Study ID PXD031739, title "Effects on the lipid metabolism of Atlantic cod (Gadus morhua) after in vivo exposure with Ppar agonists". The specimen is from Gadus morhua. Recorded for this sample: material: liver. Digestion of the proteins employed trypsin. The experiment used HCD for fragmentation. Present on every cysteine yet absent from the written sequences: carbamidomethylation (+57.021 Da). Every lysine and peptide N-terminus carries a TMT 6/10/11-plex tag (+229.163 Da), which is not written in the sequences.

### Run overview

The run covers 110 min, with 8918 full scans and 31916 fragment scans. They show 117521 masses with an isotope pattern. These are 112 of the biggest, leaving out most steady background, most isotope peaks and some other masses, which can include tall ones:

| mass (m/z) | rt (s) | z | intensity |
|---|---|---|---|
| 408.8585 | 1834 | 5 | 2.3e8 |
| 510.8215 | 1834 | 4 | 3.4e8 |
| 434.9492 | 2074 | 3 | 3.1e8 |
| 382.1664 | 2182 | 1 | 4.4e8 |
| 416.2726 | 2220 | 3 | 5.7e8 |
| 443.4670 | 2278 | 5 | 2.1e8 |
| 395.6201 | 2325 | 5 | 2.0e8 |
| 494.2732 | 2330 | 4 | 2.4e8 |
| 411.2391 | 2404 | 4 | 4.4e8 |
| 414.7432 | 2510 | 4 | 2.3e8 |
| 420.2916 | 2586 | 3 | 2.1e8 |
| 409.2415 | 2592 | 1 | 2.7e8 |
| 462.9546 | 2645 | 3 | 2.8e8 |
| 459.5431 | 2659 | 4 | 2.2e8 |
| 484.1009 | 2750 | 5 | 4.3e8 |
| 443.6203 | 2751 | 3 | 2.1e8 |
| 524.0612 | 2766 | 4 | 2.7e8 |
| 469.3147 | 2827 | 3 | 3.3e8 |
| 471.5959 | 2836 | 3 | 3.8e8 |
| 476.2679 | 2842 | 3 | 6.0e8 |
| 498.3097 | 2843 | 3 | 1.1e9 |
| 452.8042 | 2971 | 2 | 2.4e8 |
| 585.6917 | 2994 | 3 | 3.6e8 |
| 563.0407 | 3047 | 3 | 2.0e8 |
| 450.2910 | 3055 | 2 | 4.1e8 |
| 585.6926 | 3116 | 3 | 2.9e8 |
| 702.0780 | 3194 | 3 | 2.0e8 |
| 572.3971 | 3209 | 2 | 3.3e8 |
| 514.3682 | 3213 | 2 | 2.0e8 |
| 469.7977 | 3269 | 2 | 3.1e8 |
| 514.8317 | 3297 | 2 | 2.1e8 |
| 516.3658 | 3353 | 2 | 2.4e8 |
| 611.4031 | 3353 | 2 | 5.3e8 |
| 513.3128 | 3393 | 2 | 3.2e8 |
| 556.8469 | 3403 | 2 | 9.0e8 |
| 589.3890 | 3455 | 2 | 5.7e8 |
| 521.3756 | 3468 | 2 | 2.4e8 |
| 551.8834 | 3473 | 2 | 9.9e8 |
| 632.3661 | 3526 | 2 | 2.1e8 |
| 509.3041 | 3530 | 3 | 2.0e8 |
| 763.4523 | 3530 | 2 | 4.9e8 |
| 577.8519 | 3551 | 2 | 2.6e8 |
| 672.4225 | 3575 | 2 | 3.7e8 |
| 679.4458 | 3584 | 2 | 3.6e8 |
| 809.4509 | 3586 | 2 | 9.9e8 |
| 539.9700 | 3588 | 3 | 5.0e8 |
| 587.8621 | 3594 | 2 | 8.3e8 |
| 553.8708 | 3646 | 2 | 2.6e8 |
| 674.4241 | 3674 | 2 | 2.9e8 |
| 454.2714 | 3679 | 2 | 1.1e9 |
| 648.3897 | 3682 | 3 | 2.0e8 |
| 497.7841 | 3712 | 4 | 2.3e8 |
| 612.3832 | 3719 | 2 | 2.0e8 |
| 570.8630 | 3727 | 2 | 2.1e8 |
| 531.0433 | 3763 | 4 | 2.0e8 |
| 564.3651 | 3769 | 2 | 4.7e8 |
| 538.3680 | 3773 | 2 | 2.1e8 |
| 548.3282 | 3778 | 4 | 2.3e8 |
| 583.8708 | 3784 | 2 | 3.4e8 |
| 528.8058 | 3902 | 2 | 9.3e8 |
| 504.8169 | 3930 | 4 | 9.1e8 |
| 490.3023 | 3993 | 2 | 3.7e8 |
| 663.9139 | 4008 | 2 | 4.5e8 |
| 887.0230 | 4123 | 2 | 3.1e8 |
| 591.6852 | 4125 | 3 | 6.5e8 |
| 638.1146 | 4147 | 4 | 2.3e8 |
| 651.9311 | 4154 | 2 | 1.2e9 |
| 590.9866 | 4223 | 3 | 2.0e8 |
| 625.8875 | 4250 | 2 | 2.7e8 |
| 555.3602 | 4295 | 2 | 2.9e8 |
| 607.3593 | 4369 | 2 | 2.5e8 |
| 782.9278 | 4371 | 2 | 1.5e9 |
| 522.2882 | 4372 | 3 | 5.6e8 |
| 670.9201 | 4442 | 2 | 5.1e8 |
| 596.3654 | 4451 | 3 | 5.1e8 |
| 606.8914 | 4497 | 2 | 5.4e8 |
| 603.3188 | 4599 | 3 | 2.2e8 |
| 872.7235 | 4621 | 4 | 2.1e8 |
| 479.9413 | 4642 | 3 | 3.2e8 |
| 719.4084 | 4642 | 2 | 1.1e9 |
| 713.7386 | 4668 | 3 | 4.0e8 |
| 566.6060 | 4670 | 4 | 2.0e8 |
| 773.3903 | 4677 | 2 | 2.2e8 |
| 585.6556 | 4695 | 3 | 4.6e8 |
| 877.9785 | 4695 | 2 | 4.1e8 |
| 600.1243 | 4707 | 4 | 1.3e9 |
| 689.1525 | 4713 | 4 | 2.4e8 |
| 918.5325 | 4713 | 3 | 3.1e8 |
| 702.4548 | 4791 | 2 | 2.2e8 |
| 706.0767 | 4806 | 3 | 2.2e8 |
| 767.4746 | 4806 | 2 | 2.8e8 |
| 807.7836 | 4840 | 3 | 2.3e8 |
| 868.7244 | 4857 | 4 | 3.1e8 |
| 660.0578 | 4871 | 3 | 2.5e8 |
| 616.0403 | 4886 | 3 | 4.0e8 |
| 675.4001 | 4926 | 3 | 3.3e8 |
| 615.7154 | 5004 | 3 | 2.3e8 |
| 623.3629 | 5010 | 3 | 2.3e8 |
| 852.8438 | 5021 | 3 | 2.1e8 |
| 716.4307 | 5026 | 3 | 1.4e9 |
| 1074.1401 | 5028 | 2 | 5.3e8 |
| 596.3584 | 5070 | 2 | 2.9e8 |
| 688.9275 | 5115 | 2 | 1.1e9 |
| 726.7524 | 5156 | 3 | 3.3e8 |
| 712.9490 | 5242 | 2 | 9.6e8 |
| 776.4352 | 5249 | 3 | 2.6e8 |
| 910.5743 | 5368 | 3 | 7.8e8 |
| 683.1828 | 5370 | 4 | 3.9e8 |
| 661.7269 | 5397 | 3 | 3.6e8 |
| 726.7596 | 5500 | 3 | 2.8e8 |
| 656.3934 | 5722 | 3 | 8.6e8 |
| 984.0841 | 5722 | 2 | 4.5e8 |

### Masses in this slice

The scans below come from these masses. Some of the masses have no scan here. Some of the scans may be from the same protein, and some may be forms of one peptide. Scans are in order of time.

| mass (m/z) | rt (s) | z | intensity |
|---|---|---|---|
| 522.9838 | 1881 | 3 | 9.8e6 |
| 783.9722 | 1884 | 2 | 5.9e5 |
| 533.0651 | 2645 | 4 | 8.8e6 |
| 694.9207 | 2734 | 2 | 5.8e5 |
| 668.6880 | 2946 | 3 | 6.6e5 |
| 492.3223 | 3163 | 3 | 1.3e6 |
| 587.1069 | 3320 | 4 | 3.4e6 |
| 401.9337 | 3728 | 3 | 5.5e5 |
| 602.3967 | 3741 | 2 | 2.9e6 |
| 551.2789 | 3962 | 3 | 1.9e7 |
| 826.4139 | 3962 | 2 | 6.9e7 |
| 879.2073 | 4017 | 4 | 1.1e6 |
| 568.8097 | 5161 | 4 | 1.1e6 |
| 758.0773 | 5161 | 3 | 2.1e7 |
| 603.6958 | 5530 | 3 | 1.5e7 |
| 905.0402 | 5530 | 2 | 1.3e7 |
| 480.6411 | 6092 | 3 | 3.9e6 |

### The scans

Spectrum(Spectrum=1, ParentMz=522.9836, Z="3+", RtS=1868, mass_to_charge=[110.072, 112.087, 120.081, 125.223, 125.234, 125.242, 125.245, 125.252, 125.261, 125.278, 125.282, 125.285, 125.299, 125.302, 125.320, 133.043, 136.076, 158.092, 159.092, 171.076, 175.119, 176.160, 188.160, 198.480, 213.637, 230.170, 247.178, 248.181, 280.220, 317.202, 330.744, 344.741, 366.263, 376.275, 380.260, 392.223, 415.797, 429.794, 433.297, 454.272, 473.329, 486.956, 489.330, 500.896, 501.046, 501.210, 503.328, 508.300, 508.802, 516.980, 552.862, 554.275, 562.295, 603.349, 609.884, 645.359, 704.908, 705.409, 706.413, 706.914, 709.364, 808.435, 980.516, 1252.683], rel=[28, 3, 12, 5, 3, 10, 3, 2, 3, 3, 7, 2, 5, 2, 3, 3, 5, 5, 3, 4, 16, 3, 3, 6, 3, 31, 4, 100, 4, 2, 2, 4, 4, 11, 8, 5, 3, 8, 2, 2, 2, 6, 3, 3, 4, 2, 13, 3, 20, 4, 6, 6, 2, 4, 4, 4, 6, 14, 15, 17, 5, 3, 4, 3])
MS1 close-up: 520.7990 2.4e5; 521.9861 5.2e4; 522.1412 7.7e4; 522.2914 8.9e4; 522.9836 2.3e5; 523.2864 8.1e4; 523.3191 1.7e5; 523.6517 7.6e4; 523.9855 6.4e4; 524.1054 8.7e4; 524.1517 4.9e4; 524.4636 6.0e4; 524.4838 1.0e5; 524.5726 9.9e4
Sequences that fit:
1. KTAVFVNSSR (prob. 99%)
From: Glyoxylate reductase/hydroxypyruvate reductase (grhpra, A0A8C4ZN47)
Assigned peaks: {"y1": 175.119, "y5": 562.295, "y6": 709.364, "y7": 808.435, "y9": 980.516, "b2^2+": 344.741, "b3^2+": 380.260, "b4^2+": 429.794, "b5^2+": 503.328, "b6^2+": 552.862, "b7^2+": 609.884, "y1-17": 158.092, "p-18^3+": 516.980, "imm R-17": 112.087, "imm F": 120.081, "intact tag": 230.170}

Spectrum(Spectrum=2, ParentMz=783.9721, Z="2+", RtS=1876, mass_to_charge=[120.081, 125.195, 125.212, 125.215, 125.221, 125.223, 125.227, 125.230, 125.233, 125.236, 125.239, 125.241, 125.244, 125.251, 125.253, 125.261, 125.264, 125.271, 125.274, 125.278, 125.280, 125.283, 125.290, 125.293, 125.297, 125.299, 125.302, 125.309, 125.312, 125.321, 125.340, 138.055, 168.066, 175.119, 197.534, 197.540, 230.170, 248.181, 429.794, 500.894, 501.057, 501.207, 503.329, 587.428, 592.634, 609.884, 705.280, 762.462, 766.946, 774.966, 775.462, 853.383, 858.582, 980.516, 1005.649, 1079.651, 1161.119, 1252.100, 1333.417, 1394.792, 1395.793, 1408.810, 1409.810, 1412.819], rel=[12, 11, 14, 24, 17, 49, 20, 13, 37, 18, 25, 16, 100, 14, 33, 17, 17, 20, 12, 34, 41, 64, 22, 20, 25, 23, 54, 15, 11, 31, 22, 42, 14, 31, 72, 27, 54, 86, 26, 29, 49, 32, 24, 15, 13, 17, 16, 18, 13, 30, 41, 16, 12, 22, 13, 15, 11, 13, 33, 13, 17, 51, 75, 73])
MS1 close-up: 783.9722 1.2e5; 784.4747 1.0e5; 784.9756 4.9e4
Same neutral mass as scan 1, at another charge and at about the same time. The peaks in common include that scan's b5^2+, b7^2+, y1 and y9.
Sequences that fit:
1. KTAVFVNSSR (prob. 90%)
From: Glyoxylate reductase/hydroxypyruvate reductase (grhpra, A0A8C4ZN47)
Assigned peaks: {"y1": 175.119, "y9": 980.516, "b1": 587.428, "b4": 858.582, "b5": 1005.649, "b5^2+": 503.329, "b7^2+": 609.884, "p-18^2+": 774.966, "p-17^2+": 775.462, "imm F": 120.081, "intact tag": 230.170}

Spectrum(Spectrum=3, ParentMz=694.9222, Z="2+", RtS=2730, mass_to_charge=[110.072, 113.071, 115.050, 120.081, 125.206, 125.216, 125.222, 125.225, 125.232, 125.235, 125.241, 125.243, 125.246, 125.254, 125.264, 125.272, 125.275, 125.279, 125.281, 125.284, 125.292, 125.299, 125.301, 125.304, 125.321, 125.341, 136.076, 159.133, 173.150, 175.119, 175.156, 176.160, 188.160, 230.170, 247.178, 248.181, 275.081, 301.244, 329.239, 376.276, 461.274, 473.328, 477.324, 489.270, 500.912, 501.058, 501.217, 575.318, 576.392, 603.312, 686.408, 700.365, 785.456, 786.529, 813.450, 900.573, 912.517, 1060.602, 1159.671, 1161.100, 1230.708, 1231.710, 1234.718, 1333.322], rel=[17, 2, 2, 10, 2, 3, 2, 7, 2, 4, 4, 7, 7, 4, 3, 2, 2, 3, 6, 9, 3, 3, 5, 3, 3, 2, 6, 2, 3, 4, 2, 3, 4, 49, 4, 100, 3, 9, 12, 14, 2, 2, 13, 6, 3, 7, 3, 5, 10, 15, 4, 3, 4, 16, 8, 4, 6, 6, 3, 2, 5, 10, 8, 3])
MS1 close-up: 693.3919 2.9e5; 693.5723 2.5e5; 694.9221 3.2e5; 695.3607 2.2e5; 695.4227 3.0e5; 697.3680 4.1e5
Sequences that fit:
1. VCNPIVTK (prob. 99%)
From: Heat shock protein 8 (LOC115546994, A0A8C5BBM7)
Assigned peaks: {"y1": 376.276, "y2": 477.324, "y3": 576.392, "y5": 786.529, "y6": 900.573, "y7": 1060.602, "b1": 329.239, "b2": 489.270, "b3": 603.312, "b4": 700.365, "b5": 813.450, "b6": 912.517, "a1": 301.244, "a2": 461.274, "a3": 575.318, "a5": 785.456, "p-17^2+": 686.408, "intact tag": 230.170}

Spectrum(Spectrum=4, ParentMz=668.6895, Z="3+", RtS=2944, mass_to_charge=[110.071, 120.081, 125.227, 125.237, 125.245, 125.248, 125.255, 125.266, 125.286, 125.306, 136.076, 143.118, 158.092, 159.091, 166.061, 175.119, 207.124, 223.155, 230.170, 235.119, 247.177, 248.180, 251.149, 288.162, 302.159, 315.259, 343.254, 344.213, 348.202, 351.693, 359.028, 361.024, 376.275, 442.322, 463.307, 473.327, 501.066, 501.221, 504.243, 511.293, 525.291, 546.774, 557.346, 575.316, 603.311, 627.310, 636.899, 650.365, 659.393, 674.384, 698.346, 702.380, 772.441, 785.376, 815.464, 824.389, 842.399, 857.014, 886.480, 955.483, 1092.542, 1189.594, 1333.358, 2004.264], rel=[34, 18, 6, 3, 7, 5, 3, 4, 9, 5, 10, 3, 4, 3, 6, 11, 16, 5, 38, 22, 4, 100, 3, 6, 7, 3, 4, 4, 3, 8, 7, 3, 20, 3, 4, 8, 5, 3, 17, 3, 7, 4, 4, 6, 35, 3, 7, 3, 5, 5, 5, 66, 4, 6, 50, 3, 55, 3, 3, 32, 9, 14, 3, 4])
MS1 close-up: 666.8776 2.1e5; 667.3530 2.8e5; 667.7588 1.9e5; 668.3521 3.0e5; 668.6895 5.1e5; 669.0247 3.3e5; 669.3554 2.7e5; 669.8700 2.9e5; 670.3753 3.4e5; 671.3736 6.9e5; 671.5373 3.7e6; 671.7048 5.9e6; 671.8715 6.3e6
Sequences that fit:
1. NCVVLPHIGSATYSTR (prob. 99%)
From: Glyoxylate reductase/hydroxypyruvate reductase (grhpra, A0A8C4ZN47)
Assigned peaks: {"y1": 175.119, "y5": 627.310, "y6": 698.346, "y7": 785.376, "y8": 842.399, "y9": 955.483, "y10": 1092.542, "y10^2+": 546.774, "y11": 1189.594, "b1": 344.213, "b2": 504.243, "b3": 603.311, "b4": 702.380, "b5": 815.464, "b7^2+": 525.291, "y1-17": 158.092, "y8-18": 824.389, "a3": 575.316, "a4": 674.384, "int(PH-28)": 207.124, "int(HI-28)": 223.155, "int(PH)": 235.119, "int(HI)": 251.149, "int(LPH)": 348.202, "imm H": 110.071, "imm Y": 136.076, "intact tag": 230.170}

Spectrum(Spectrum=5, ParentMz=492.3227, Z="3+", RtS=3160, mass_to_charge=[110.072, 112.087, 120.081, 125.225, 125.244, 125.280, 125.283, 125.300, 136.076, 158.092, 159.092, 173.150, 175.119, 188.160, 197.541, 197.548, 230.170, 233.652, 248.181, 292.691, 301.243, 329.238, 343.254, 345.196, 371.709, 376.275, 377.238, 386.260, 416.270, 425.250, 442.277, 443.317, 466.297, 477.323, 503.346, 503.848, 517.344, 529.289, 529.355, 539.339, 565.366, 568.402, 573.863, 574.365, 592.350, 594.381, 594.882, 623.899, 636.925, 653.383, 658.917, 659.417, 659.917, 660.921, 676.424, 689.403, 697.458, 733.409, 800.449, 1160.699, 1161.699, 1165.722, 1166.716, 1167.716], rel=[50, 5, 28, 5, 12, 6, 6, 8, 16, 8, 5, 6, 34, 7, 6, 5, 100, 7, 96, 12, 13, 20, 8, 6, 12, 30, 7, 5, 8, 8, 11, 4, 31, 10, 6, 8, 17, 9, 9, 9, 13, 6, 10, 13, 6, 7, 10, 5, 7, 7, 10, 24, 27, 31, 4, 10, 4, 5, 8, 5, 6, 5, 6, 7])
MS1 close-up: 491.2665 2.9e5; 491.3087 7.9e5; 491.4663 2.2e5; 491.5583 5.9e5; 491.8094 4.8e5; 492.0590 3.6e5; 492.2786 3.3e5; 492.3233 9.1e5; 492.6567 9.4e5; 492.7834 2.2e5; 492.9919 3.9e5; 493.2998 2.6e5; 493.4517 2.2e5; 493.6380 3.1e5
Sequences that fit:
1. VSIFKPGLR (prob. 99%)
From: Single-stranded DNA binding protein 1 (A0A8C5F6V0)
Assigned peaks: {"y1": 175.119, "y4": 442.277, "y8^2+": 573.863, "b1": 329.238, "b2": 416.270, "b3": 529.355, "b4": 676.424, "b5^2+": 517.344, "b7^2+": 594.381, "y1-17": 158.092, "y4-17": 425.250, "a1": 301.243, "imm R-17": 112.087, "imm F": 120.081, "intact tag": 230.170, "y8^2+ isotope": 574.365, "b7^2+ isotope": 594.882}

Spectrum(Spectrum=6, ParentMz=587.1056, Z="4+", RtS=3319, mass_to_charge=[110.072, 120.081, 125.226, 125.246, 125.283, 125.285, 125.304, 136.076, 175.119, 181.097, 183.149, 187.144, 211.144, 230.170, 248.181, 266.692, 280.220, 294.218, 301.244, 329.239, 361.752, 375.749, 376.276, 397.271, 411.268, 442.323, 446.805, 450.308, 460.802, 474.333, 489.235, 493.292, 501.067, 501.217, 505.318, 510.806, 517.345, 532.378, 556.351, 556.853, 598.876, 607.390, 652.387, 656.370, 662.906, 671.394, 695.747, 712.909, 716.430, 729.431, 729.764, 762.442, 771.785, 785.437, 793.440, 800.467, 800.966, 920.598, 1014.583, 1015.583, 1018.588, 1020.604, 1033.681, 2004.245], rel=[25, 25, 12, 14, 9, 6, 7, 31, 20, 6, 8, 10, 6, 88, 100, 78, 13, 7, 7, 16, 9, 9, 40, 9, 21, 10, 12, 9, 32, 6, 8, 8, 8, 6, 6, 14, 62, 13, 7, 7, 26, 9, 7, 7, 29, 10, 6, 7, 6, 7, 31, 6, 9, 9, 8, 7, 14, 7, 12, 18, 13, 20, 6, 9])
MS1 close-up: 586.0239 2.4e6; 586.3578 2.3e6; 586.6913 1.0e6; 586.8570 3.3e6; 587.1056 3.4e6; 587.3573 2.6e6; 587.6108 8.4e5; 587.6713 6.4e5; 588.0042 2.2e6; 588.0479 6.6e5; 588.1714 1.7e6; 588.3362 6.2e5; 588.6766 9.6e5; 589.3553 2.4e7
Sequences that fit:
1. KYAVLYQPLYDKR isolated at M+1 (prob. 99%)
From: Nucleosome assembly protein 1-like 4 (nap1l4a, A0A8C5A8G6)
Assigned peaks: {"y1": 175.119, "y2": 532.378, "y2^2+": 266.692, "y6": 1020.604, "y6^2+": 510.806, "y8^2+": 656.370, "y9^2+": 712.909, "y10^2+": 762.442, "b1^2+": 294.218, "b2^2+": 375.749, "b3^2+": 411.268, "b4": 920.598, "b4^2+": 460.802, "b5": 1033.681, "b5^2+": 517.345, "b6^2+": 598.876, "b7^2+": 662.906, "y4-17": 793.440, "int(PLYD)": 489.235, "imm Y": 136.076, "intact tag": 230.170}

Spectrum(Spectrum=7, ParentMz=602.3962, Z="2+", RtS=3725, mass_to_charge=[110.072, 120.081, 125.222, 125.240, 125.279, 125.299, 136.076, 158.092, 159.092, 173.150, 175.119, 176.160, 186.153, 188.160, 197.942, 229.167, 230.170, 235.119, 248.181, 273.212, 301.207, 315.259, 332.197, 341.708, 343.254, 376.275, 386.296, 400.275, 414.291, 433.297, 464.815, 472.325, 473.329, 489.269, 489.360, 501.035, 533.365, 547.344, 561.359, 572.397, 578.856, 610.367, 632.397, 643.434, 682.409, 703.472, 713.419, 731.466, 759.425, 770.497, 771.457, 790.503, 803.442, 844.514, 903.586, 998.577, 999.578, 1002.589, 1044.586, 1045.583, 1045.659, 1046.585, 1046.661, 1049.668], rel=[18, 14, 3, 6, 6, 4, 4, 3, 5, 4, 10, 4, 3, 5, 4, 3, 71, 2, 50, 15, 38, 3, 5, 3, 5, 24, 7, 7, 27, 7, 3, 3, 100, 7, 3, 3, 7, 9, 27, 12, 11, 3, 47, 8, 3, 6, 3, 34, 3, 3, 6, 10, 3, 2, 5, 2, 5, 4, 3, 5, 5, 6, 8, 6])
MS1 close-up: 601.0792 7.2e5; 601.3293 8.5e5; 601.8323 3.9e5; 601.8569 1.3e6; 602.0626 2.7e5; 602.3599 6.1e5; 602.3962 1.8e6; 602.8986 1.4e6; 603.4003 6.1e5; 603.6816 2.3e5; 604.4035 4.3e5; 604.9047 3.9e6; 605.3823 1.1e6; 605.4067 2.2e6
Sequences that fit:
1. ALFAVPK (prob. 99%)
From: Cleavage and polyadenylation specificity factor subunit 5 (nudt21, A0A8C4YYS3)
Assigned peaks: {"y1": 376.275, "y2": 473.329, "y3": 572.397, "y4": 643.434, "y5": 790.503, "y6": 903.586, "b1": 301.207, "b2": 414.291, "b3": 561.359, "b4": 632.397, "b5": 731.466, "a1": 273.212, "a2": 386.296, "a3": 533.365, "a5": 703.472, "int(LFA)": 332.197, "imm F": 120.081, "intact tag": 230.170}

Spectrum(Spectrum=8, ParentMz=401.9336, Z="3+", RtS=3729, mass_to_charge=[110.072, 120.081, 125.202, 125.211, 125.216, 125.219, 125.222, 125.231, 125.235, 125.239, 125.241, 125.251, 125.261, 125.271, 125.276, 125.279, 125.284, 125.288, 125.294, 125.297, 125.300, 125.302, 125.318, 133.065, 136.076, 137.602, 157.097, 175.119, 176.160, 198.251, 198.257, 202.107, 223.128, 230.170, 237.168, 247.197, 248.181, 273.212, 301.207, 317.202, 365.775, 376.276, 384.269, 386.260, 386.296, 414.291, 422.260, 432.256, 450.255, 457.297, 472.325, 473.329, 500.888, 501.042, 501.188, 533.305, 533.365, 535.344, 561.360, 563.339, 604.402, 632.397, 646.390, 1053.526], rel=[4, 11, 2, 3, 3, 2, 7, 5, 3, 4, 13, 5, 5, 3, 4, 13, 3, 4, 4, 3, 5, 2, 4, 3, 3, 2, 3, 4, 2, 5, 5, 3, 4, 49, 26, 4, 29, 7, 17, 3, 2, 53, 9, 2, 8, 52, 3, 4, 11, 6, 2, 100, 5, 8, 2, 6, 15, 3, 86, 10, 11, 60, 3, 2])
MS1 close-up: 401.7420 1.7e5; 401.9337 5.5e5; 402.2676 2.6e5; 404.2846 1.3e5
The same neutral mass as scan 7, at another charge and at about the same time. The peaks in common include that scan's b1, b2, b3, b4, y1 and y2.
Sequences that fit:
1. ALFAVPK (prob. 98%)
From: Cleavage and polyadenylation specificity factor subunit 5 (nudt21, A0A8C4YYS3)
Assigned peaks: {"y1": 376.276, "y2": 473.329, "y2^2+": 237.168, "b1": 301.207, "b2": 414.291, "b3": 561.360, "b4": 632.397, "a1": 273.212, "a2": 386.296, "a3": 533.365, "a4": 604.402, "imm F": 120.081, "intact tag": 230.170}

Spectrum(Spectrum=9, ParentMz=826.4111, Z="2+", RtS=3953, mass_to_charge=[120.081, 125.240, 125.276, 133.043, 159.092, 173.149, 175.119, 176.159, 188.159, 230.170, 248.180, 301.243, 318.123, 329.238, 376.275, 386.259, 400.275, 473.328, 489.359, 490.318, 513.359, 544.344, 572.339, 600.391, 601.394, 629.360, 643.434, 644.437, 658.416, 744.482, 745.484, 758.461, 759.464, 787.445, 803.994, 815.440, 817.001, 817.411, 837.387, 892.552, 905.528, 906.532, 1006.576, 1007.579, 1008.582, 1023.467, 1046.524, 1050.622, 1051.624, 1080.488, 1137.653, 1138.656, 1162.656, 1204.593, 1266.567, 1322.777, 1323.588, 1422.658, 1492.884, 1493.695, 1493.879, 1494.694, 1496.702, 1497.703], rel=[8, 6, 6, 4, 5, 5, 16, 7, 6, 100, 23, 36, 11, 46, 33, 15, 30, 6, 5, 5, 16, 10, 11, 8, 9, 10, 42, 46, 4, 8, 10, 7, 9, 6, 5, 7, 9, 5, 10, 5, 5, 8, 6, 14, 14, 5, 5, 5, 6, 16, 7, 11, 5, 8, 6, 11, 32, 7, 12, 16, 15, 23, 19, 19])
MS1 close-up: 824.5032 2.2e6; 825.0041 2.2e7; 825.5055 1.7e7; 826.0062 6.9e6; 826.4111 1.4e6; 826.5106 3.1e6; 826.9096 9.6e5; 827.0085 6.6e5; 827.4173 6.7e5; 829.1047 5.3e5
Sequences that fit:
1. VGWGWGSSASLCR (prob. 99%)
From: B30.2/SPRY domain-containing protein (A0A8C5FBL8)
Assigned peaks: {"y1": 175.119, "y8": 837.387, "y9": 1023.467, "y10": 1080.488, "y11": 1266.567, "y12": 1323.588, "b1": 329.238, "b2": 386.259, "b3": 572.339, "b4": 629.360, "b5": 815.440, "b8": 1046.524, "b10": 1204.593, "y2-17": 318.123, "a1": 301.243, "a3": 544.344, "a5": 787.445, "p-18^2+": 817.411, "imm C(cam)": 133.043, "imm W": 159.092, "intact tag": 230.170}
Likely co-fragmented peptide: VALSGTFTPGIK (2+), giving y1 376.275, b2 400.275, y2 489.359, b3 513.359, b4 600.391, y4 643.434, y5 744.482, b6 758.461, b7 905.528, b8 1006.576

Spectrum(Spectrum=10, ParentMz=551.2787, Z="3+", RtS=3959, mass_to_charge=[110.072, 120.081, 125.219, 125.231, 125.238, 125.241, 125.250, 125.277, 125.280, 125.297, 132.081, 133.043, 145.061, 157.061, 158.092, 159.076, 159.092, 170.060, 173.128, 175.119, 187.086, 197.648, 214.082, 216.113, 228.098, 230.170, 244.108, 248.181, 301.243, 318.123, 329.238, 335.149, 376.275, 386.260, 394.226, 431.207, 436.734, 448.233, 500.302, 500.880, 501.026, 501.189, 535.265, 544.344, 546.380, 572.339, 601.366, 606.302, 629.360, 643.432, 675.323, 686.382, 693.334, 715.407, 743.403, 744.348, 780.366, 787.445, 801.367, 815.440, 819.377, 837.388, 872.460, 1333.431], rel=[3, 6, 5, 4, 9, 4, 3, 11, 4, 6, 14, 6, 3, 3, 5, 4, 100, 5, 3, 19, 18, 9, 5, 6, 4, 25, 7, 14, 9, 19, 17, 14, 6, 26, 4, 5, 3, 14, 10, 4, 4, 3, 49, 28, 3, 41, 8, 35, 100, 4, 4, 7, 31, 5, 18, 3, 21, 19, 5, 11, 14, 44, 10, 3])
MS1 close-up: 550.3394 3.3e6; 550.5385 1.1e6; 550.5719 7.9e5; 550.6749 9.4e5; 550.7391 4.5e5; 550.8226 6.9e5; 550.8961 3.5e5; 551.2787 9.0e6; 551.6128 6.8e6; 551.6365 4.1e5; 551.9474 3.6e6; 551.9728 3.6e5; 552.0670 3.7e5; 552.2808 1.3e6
Same neutral mass as scan 9, at another charge and at about the same time. Shared peaks include scan 9's b1, b2, b3, b4, b5, y1 and y8.
Sequences that fit:
1. VGWGWGSSASLCR (prob. 99%)
From: B30.2/SPRY domain-containing protein (A0A8C5FBL8)
Assigned peaks: {"y1": 175.119, "y2": 335.149, "y3": 448.233, "y4": 535.265, "y5": 606.302, "y6": 693.334, "y7": 780.366, "y8": 837.388, "b1": 329.238, "b2": 386.260, "b3": 572.339, "b4": 629.360, "b5": 815.440, "b6": 872.460, "y1-17": 158.092, "y2-17": 318.123, "y3-17": 431.207, "y6-18": 675.323, "y8-18": 819.377, "a1": 301.243, "a3": 544.344, "a4": 601.366, "a5": 787.445, "int(GS)": 145.061, "int(SA)": 159.076, "int(GW-28)": 216.113, "int(GW)": 244.108, "imm C(cam)": 133.043, "imm W": 159.092, "intact tag": 230.170}

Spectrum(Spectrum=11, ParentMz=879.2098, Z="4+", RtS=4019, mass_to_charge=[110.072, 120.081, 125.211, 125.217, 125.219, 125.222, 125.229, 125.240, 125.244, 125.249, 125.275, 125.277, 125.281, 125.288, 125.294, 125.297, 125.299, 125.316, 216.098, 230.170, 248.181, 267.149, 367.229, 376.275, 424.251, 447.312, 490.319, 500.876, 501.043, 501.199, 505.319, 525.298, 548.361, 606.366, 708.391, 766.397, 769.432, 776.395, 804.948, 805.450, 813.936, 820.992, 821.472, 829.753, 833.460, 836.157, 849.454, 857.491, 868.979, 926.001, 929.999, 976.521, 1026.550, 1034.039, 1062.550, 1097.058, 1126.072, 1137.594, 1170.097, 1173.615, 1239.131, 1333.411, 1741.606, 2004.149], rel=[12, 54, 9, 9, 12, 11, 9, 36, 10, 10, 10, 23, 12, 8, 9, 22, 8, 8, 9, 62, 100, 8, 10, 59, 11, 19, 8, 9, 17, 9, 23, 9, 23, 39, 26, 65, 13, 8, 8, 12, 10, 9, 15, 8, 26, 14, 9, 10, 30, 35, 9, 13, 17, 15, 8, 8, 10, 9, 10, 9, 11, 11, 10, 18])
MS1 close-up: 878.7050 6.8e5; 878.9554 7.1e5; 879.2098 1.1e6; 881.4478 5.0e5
Sequences that fit: none found

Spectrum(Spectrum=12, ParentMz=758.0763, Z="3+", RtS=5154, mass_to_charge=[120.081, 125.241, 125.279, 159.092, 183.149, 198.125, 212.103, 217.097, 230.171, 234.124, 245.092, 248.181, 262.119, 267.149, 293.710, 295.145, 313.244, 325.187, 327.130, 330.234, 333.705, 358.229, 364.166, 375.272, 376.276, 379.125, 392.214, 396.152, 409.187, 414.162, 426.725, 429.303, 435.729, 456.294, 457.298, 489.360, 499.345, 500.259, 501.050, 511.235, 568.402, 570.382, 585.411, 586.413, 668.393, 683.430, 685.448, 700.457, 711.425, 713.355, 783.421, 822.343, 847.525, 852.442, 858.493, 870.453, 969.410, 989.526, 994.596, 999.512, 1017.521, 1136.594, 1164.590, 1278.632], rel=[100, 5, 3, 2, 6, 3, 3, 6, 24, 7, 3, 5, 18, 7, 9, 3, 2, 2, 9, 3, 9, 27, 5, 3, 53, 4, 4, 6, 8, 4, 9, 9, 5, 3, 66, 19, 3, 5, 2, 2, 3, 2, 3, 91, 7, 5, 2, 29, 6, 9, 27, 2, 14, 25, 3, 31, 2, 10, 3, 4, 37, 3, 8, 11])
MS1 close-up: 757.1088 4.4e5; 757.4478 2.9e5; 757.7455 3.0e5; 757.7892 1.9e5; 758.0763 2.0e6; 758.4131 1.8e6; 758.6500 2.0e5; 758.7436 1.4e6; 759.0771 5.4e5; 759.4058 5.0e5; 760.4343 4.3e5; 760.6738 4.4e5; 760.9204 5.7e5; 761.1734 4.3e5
Sequences that fit:
1. QVPNDSFFNFFNPIK (prob. 99%)
From: Nucleosome assembly protein 1-like 4 (nap1l4a, A0A8C5A8G6)
Assigned peaks: {"y1": 376.276, "y2": 489.360, "y3": 586.413, "y3^2+": 293.710, "y4": 700.457, "y5": 847.525, "y6": 994.596, "b1": 358.229, "b2": 457.298, "b4": 668.393, "b5": 783.421, "b6": 870.453, "b7": 1017.521, "b8": 1164.590, "b9": 1278.632, "y3-18": 568.402, "y4-17": 683.430, "b6-18": 852.442, "b7-18": 999.512, "a1": 330.234, "a2": 429.303, "a7": 989.526, "a8": 1136.594, "int(PN)": 212.103, "int(FN-28)": 234.124, "int(FN)": 262.119, "int(FF-28)": 267.149, "int(FF)": 295.145, "int(NPI)": 325.187, "int(PND)": 327.130, "int(FFN)": 409.187, "int(PNDS)": 414.162, "imm F": 120.081, "intact tag": 230.171}

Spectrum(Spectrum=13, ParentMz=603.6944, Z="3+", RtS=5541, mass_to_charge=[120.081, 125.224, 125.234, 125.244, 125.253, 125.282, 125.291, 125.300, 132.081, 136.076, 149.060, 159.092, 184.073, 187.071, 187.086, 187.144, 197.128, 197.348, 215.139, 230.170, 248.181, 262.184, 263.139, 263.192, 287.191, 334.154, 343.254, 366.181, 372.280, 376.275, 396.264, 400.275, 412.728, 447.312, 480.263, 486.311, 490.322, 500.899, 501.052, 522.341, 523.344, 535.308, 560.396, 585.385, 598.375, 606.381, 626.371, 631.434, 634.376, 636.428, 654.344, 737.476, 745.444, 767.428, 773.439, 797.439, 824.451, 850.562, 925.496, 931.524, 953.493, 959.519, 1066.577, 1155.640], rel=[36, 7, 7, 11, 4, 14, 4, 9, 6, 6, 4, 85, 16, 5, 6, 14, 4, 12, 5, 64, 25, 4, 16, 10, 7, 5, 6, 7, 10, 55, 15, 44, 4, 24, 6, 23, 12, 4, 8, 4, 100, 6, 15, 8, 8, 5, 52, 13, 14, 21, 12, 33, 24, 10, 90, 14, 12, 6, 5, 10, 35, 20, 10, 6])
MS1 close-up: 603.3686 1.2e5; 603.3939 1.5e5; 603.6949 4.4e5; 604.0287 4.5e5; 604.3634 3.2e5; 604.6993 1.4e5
Sequences that fit:
1. GIPEFWLTIFK (prob. 99%)
From: Nucleosome assembly protein 1-like 4 (nap1l4a, A0A8C5A8G6)
Assigned peaks: {"y1": 376.275, "y2": 523.344, "y3": 636.428, "y4": 737.476, "y5": 850.562, "b1": 287.191, "b2": 400.275, "b4": 626.371, "b5": 773.439, "b6": 959.519, "b8-18": 1155.640, "a2": 372.280, "a4": 598.375, "a5": 745.444, "a6": 931.524, "int(LT-28)": 187.144, "int(LT-18)": 197.128, "int(LT)": 215.139, "int(FW)": 334.154, "imm F": 120.081, "imm W": 159.092, "intact tag": 230.170}

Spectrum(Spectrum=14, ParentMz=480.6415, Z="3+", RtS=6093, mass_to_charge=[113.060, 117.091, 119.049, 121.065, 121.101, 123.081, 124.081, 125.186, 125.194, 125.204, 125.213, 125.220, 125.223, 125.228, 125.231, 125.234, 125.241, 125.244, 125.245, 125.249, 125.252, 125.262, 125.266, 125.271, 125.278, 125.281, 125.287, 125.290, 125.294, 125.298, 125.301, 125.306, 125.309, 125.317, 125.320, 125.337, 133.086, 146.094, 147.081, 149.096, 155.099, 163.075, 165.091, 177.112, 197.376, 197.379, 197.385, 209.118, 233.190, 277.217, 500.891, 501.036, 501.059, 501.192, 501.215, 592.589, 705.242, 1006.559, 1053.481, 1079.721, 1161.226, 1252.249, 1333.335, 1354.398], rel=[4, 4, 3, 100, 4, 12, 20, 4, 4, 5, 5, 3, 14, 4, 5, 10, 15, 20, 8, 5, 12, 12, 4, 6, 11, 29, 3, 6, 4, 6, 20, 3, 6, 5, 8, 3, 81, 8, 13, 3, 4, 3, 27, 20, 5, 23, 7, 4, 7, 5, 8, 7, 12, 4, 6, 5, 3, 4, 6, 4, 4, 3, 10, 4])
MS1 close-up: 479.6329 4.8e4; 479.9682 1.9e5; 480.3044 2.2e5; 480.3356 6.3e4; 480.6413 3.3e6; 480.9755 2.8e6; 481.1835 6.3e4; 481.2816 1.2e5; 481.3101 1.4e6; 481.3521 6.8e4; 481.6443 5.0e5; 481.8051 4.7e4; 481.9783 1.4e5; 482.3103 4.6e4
Sequences that fit: unassigned

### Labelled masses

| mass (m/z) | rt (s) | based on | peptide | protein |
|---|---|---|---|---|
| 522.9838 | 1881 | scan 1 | KTAVFVNSSR | grhpra |
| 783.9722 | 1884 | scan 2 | KTAVFVNSSR | grhpra |
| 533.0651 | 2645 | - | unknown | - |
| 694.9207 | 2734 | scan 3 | VCNPIVTK | Heat shock protein 8 (A0A8C5BBM7) |
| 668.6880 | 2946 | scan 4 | NCVVLPHIGSATYSTR | grhpra |
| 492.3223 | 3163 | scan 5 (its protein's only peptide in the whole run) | VSIFKPGLR | Single-stranded DNA binding protein 1 (A0A8C5F6V0) (rests on one peptide) |
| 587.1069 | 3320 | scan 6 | KYAVLYQPLYDKR isolated at M+1 | nap1l4a |
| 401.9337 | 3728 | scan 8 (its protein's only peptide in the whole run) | ALFAVPK | nudt21 (rests on one peptide) |
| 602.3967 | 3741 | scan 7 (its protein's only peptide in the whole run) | ALFAVPK | nudt21 (rests on one peptide) |
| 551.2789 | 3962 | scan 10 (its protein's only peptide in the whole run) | VGWGWGSSASLCR | B30.2/SPRY domain-containing protein (A0A8C5FBL8) (rests on one peptide) |
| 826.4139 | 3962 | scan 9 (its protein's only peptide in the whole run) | VGWGWGSSASLCR | B30.2/SPRY domain-containing protein (A0A8C5FBL8) (rests on one peptide) |
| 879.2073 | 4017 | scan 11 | unknown | - |
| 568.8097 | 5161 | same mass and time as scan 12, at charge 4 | QVPNDSFFNFFNPIK | nap1l4a |
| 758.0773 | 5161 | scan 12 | QVPNDSFFNFFNPIK | nap1l4a |
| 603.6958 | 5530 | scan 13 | GIPEFWLTIFK | nap1l4a |
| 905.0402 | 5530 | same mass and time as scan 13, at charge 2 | GIPEFWLTIFK | nap1l4a |
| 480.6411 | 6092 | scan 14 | unknown | - |

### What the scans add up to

- Scans 1, 2 and 4: 2 peptides of Glyoxylate reductase/hydroxypyruvate reductase (grhpra, A0A8C4ZN47). These scans cover residues 238-247 and 289-304 of its 330 residues.
- Scans 6, 12 and 13: 3 peptides of Nucleosome assembly protein 1-like 4 (nap1l4a, A0A8C5A8G6). These scans cover residues 100-112, 166-176 and 291-305 of its 425 residues.